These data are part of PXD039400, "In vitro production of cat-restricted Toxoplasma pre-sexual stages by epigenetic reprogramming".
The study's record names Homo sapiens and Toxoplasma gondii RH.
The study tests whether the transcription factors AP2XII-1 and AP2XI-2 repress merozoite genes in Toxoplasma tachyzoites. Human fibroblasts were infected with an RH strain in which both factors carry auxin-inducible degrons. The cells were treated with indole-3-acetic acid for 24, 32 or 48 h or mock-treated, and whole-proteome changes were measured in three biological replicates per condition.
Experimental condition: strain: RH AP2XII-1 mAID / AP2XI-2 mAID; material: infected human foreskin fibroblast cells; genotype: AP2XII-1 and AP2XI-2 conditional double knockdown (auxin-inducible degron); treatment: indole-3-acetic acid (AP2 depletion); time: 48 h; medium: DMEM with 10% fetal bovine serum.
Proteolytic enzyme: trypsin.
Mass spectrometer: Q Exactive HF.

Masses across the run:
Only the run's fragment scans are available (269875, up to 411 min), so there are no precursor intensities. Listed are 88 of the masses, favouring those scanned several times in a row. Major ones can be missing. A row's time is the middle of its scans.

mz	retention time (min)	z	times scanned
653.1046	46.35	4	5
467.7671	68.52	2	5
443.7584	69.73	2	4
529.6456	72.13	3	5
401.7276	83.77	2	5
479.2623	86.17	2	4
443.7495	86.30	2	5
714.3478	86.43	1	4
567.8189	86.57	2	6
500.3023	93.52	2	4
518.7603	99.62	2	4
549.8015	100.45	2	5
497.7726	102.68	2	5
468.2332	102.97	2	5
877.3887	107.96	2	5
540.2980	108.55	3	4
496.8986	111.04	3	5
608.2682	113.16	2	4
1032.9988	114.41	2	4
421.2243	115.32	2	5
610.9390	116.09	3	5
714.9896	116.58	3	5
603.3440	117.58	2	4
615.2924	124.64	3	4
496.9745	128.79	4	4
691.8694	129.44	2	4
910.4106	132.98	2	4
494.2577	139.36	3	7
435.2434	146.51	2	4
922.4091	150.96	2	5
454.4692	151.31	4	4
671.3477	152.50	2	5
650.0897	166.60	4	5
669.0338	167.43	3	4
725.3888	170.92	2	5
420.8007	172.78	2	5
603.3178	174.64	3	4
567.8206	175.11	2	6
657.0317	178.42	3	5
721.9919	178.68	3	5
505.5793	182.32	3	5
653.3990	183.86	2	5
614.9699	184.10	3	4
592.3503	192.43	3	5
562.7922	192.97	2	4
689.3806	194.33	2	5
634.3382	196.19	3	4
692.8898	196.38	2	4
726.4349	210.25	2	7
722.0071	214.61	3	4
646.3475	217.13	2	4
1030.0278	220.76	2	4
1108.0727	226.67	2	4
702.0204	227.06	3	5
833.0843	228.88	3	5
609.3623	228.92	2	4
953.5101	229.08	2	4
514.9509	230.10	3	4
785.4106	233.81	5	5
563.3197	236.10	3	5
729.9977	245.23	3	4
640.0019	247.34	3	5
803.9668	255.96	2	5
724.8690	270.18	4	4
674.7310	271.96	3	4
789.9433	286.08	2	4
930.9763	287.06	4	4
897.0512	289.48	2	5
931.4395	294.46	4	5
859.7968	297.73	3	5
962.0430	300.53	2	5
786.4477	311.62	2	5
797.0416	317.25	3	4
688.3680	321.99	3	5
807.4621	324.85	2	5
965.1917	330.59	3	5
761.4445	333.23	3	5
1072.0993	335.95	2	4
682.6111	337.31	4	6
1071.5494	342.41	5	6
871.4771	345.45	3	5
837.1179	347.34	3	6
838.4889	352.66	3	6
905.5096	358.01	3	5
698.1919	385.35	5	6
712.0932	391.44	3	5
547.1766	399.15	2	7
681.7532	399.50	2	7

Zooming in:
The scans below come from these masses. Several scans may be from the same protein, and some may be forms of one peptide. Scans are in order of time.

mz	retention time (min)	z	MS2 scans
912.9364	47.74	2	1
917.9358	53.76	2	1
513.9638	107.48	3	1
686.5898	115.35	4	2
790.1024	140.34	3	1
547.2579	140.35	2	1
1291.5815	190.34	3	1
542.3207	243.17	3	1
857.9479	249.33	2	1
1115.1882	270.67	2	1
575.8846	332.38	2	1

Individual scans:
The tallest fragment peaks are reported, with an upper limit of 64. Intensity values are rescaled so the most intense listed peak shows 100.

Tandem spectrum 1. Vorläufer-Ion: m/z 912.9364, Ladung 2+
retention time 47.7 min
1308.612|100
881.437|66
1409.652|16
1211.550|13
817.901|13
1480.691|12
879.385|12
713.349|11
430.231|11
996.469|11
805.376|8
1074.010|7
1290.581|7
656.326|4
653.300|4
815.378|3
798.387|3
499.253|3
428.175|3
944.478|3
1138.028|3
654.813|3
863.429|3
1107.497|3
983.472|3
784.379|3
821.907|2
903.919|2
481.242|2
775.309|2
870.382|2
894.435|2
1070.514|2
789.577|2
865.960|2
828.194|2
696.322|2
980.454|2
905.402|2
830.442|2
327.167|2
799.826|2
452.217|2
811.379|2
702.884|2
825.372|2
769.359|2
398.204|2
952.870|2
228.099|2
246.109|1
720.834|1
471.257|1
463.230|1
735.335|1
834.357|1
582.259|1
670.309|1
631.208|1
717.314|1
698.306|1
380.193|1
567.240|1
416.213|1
ID: TGSVATPSQDPAGPEPGEK, probability 0.99
Protein: Tetratricopeptide repeat-containing protein (TGRH88_024060, A0A7J6KA65, Toxoplasma gondii)
Peak assignments:
228.099 → b3-H2O
246.109 → b3
327.167 → b4-H2O
398.204 → b5-H2O
416.213 → b5
428.175 → int(PSQD)
430.231 → y4
452.217 → int(PAGPE)
499.253 → b6-H2O
654.813 → y13(2+)
656.326 → y6
696.322 → y7-NH3
713.349 → y7
784.379 → y8
825.372 → y17-NH3(2+)
863.429 → y9-H2O
881.437 → y9
903.919 → parent-H2O(2+)
996.469 → y10
1107.497 → y11-NH3
1211.550 → y12
1290.581 → y13-H2O
1308.612 → y13
1409.652 → y14
1480.691 → y15

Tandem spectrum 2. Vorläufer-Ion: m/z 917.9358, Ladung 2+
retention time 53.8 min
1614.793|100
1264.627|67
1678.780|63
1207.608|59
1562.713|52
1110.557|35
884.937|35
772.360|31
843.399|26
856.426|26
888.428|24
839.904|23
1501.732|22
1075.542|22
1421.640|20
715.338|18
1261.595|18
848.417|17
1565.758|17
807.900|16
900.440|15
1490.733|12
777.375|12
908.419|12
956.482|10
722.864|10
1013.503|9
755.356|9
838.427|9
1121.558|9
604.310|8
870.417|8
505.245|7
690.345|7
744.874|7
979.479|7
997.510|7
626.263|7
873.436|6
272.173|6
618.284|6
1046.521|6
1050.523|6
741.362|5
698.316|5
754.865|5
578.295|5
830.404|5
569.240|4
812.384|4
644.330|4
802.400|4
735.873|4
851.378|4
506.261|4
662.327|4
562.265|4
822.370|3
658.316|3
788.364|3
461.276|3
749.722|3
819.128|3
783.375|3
ID: GVGTVC(cam)GEGVAASGGDSGIGK, probability 0.90
Protein: Tetratricopeptide repeat-containing protein (TGRH88_024060, A0A7J6KA65, Toxoplasma gondii)
Peak assignments:
461.276 → y5
690.345 → y8
777.375 → y9
830.404 → y10-H2O
839.904 → y19(2+)
848.417 → y10
1075.542 → y13
1261.595 → y15
1421.640 → y16
1678.780 → y19

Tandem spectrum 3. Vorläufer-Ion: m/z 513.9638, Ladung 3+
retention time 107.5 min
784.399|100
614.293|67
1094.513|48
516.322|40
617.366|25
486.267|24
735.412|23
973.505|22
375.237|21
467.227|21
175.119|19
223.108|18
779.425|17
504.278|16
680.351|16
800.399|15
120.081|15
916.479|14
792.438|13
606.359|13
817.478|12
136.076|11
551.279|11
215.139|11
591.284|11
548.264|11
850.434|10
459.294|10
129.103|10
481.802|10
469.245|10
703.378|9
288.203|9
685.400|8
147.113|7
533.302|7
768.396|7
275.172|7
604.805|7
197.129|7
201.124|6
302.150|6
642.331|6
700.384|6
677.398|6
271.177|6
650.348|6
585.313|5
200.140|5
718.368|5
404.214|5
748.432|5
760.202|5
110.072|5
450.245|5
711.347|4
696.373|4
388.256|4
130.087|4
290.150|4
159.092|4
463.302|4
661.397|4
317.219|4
ID: ILHANATAAAFALAGK, probability 0.90
Protein: Tetratricopeptide repeat-containing protein (TGRH88_024060, A0A7J6KA65, Toxoplasma gondii)
Peak assignments:
110.072 → immonium H
120.081 → immonium F
129.103 → y1-H2O
130.087 → y1-NH3
147.113 → y1
275.172 → y3
388.256 → y4
459.294 → y5
606.359 → y6
677.398 → y7
748.432 → y8
792.438 → b8
Likely also present: KAGTQIENIDEDFRDGLK, 4+, precursor 513.01. Ions: b2 200.140, y3 317.219, b5 486.267, y6 735.412, y9 1094.513

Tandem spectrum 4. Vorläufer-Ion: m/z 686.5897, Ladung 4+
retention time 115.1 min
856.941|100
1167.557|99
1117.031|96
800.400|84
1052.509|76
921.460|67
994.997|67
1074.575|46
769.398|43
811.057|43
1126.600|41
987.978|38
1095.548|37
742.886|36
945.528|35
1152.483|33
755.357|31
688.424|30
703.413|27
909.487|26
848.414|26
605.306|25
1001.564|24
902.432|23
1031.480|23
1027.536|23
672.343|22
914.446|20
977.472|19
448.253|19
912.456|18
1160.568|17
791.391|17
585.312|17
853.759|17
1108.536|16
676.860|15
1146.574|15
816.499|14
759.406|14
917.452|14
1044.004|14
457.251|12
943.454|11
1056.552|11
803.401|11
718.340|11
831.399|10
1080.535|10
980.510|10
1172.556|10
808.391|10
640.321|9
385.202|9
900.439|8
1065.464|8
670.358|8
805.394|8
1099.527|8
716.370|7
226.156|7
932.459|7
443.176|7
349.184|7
ID: SPKPTEDFELDDSRPLFPSHVSSR, probability 0.99
Protein: Sortilin (TGVEG_290160, A0A125YTK3, Toxoplasma gondii)
Peak assignments:
226.156 → int(PK)
349.184 → y3
385.202 → y7(2+)
443.176 → int(PTED)
448.253 → y4
457.251 → y12(3+)
585.312 → y5
672.343 → y6
676.860 → y12-NH3(2+)
742.886 → y13(2+)
755.357 → b7
769.398 → y7
791.391 → y14-H2O(2+)
800.400 → y14(2+)
811.057 → y21(3+)
853.759 → y22(3+)
856.941 → y15(2+)
902.432 → b8
912.456 → y16-H2O(2+)
914.446 → b16(2+)
921.460 → y16(2+)
987.978 → b17(2+)
994.997 → y17(2+)
1044.004 → y18-NH3(2+)
1052.509 → y18(2+)
1117.031 → y19(2+)
1126.600 → y10
1167.557 → y20(2+)

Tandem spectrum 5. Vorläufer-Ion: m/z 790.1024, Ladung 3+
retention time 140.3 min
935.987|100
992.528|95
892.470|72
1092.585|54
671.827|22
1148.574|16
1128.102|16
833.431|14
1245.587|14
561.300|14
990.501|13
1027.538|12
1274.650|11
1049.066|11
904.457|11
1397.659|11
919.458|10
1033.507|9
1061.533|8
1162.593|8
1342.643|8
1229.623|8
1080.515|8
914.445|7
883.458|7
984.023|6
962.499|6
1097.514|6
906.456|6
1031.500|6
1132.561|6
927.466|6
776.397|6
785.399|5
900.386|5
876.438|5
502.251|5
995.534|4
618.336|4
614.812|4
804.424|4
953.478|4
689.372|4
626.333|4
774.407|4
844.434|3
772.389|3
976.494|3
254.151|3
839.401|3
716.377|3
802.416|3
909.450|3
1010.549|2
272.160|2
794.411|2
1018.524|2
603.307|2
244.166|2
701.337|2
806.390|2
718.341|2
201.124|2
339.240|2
ID: LASILSPQQRPTLSVTDGESLR, probability 0.90
Protein: Tetratricopeptide repeat-containing protein (TGRH88_024060, A0A7J6KA65, Toxoplasma gondii)
Peak assignments:
201.124 → int(SI)
244.166 → a3
254.151 → b3-H2O
272.160 → b3
561.300 → y5
876.438 → y8
883.458 → y16-H2O(2+)
892.470 → y16(2+)
927.466 → y17-NH3(2+)
935.987 → y17(2+)
984.023 → y18-NH3(2+)
992.528 → y18(2+)
1049.066 → y19(2+)
1092.585 → y20(2+)
1128.102 → y21(2+)
1274.650 → y12

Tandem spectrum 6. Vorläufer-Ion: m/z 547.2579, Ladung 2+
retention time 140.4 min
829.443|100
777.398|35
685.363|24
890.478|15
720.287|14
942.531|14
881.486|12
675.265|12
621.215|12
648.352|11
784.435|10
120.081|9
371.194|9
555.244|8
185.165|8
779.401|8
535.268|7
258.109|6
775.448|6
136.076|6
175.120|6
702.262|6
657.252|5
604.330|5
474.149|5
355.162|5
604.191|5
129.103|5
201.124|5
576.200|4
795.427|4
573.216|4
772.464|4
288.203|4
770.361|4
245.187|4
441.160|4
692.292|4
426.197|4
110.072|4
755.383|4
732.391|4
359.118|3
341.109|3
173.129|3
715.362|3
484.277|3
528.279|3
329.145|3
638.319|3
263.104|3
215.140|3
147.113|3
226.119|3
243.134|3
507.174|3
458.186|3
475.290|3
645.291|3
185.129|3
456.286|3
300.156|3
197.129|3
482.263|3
ID: FDEDNVELL, probability 0.90
Protein: Sortilin (TGVEG_290160, A0A125YTK3, Toxoplasma gondii)
Peak assignments:
120.081 → immonium F
245.187 → y2
263.104 → b2
507.174 → b4
604.191 → b5-NH3
621.215 → b5
692.292 → a6
720.287 → b6

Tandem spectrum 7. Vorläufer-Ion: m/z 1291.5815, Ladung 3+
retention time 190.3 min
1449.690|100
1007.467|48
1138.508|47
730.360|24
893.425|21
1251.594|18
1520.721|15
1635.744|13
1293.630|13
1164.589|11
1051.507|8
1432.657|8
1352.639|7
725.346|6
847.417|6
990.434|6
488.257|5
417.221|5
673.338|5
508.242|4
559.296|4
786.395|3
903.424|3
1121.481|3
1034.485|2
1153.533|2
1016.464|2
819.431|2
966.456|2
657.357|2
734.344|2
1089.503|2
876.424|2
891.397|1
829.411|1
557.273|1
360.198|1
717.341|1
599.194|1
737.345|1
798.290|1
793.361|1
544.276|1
ID: SKYEPELGFIEAEQDENEEDAPTLMNYGNAAGGQR, probability 0.99
Protein: Sortilin (TGVEG_290160, A0A125YTK3, Toxoplasma gondii)
Peak assignments:
360.198 → y3
417.221 → y4
488.257 → y5
508.242 → b4
544.276 → int(PELGF)
557.273 → int(PTLMN)
559.296 → y6
657.357 → int(PELGFI)
673.338 → y7
725.346 → y14(2+)
730.360 → y8
734.344 → b6
819.431 → a7
829.411 → b7-H2O
847.417 → b7
893.425 → y9
990.434 → b17(2+)
1007.467 → y10
1034.485 → b9-NH3
1051.507 → b9
1121.481 → y11-NH3
1138.508 → y11
1164.589 → b10
1251.594 → y12
1293.630 → b11
1352.639 → y13
1432.657 → y14-NH3
1449.690 → y14
1520.721 → y15
1635.744 → y16

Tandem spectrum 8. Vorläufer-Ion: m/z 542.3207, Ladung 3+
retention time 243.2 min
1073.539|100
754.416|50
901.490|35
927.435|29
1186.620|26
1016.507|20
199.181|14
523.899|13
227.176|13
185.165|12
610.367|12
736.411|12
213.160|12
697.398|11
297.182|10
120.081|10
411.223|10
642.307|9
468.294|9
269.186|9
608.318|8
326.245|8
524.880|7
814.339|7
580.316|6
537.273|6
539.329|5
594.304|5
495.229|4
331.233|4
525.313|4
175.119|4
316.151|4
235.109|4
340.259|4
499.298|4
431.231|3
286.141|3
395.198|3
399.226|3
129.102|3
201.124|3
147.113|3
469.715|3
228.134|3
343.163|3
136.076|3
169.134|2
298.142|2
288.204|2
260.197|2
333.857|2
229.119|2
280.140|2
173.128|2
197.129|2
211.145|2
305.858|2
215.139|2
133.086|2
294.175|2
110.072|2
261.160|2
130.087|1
ID: VLLLLGDFGSAAHALK, probability 0.99
Protein: Tetratricopeptide repeat-containing protein (TGRH88_024060, A0A7J6KA65, Toxoplasma gondii)
Peak assignments:
110.072 → immonium H
120.081 → immonium F
129.102 → y1-H2O
130.087 → y1-NH3
147.113 → y1
185.165 → a2
199.181 → int(LL-CO)
213.160 → b2
227.176 → int(LL)
260.197 → y2
280.140 → int(AAH)
286.141 → int(LGD)
326.245 → b3
331.233 → y3
340.259 → int(LLL)
399.226 → int(LLGD)
468.294 → y4
537.273 → y11(2+)
539.329 → y5
610.367 → y6
697.398 → y7
736.411 → y8-H2O
754.416 → y8
901.490 → y9
1016.507 → y10
1073.539 → y11
1186.620 → y12

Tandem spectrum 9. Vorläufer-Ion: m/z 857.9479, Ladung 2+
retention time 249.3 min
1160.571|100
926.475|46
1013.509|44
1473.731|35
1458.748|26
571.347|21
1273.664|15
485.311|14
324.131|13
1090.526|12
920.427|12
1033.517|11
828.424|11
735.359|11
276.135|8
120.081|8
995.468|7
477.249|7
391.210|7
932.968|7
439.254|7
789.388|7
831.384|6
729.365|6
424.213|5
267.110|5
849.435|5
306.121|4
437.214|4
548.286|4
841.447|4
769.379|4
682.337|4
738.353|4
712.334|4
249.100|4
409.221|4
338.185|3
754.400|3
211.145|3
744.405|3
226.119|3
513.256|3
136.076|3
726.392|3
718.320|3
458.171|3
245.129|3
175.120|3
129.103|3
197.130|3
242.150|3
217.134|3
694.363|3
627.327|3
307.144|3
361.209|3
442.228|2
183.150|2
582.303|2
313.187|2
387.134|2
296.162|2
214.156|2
ID: QLAEIFSPFYSGLSR, probability 0.99
Protein: Tetratricopeptide repeat-containing protein (TGRH88_024060, A0A7J6KA65, Toxoplasma gondii)
Peak assignments:
120.081 → immonium F
136.076 → immonium Y
175.120 → y1
214.156 → a2
242.150 → b2
245.129 → y2-NH3
296.162 → b3-NH3
313.187 → b3
424.213 → b4-H2O
442.228 → b4
849.435 → parent-NH3(2+)
926.475 → y8
1013.509 → y9
1033.517 → b9
1160.571 → y10
1273.664 → y11
1473.731 → y13
Likely also present: EHGIPLLDVTDSKELGEWAGLC(cam)K, 3+, precursor 856.44. Ions: b2 267.110, y2 307.144, b3 324.131, b4 437.214, y4 477.249, y5 548.286, y8 920.427

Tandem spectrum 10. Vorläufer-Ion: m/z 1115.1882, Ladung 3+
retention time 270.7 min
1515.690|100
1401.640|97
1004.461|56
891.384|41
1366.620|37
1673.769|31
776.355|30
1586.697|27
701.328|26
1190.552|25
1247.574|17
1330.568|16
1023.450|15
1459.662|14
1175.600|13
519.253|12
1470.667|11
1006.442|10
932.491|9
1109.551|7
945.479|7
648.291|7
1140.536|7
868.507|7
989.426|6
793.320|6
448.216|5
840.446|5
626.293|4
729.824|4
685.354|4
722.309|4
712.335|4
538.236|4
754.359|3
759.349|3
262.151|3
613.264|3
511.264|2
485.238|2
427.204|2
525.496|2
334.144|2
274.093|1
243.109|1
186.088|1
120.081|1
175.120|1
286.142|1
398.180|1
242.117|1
ID: NAGFDSFANVSYGLVGASAGGPGGWLDQEAGESR, probability 0.99
Protein: Sortilin (TGVEG_290160, A0A125YTK3, Toxoplasma gondii)
Peak assignments:
120.081 → immonium F
175.120 → y1
186.088 → b2
243.109 → b3
262.151 → y2
448.216 → y4
511.264 → int(PGGWL)
519.253 → y5
626.293 → int(PGGWLD)
648.291 → y6
701.328 → y13(2+)
729.824 → y14(2+)
776.355 → y7
793.320 → b8-NH3
891.384 → y8
1004.461 → y9
1006.442 → b10-NH3
1023.450 → b10
1190.552 → y10
1247.574 → y11
1330.568 → b13
1401.640 → y13
1515.690 → y15
1586.697 → y16
1673.769 → y17

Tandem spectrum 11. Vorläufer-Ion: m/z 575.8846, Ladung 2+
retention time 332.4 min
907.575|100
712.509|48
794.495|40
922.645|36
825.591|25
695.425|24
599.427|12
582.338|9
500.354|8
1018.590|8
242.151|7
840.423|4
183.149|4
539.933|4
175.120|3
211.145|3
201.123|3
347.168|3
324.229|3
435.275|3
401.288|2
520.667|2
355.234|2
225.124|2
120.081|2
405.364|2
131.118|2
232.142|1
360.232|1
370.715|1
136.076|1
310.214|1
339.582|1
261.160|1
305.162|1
ID: EVPLLVVLLR, probability 0.99
Protein: Tetratricopeptide repeat-containing protein (TGRH88_024060, A0A7J6KA65, Toxoplasma gondii)
Peak assignments:
175.120 → y1
201.123 → a2
310.214 → int(VPL)
324.229 → int(PLL)
401.288 → y3
500.354 → y4
599.427 → y5
712.509 → y6
825.591 → y7
922.645 → y8
Likely also present: LQLVLFLFR, 2+, precursor 574.86. Ions: b2 242.151, b3 355.234, y3 435.275, y4 582.338, y5 695.425, y6 794.495, y7 907.575

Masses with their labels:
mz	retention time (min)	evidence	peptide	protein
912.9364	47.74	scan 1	TGSVATPSQDPAGPEPGEK	Tetratricopeptide repeat-containing protein (A0A7J6KA65)
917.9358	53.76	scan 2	GVGTVC(cam)GEGVAASGGDSGIGK	Tetratricopeptide repeat-containing protein (A0A7J6KA65)
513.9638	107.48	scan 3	ILHANATAAAFALAGK	Tetratricopeptide repeat-containing protein (A0A7J6KA65)
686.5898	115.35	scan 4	SPKPTEDFELDDSRPLFPSHVSSR	Sortilin (A0A125YTK3)
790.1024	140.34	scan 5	LASILSPQQRPTLSVTDGESLR	Tetratricopeptide repeat-containing protein (A0A7J6KA65)
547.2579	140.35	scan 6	FDEDNVELL	Sortilin (A0A125YTK3)
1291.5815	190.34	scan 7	SKYEPELGFIEAEQDENEEDAPTLMNYGNAAGGQR	Sortilin (A0A125YTK3)
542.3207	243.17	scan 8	VLLLLGDFGSAAHALK	Tetratricopeptide repeat-containing protein (A0A7J6KA65)
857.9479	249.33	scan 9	QLAEIFSPFYSGLSR	Tetratricopeptide repeat-containing protein (A0A7J6KA65)
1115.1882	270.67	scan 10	NAGFDSFANVSYGLVGASAGGPGGWLDQEAGESR	Sortilin (A0A125YTK3)
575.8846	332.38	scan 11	EVPLLVVLLR	Tetratricopeptide repeat-containing protein (A0A7J6KA65)

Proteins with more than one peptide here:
- Scans 1, 2, 3, 5, 8, 9 and 11: 7 peptides of Tetratricopeptide repeat-containing protein (TGRH88_024060, A0A7J6KA65, Toxoplasma gondii). These scans cover residues 314-335, 361-376, 593-607, 793-808, 846-866, 903-921 and 1079-1088 of its 4975 residues.
- Scans 4, 6, 7 and 10: 4 peptides of Sortilin (TGVEG_290160, A0A125YTK3, Toxoplasma gondii). These scans cover residues 890-923, 932-966, 974-997 and 1025-1033 of its 1033 residues.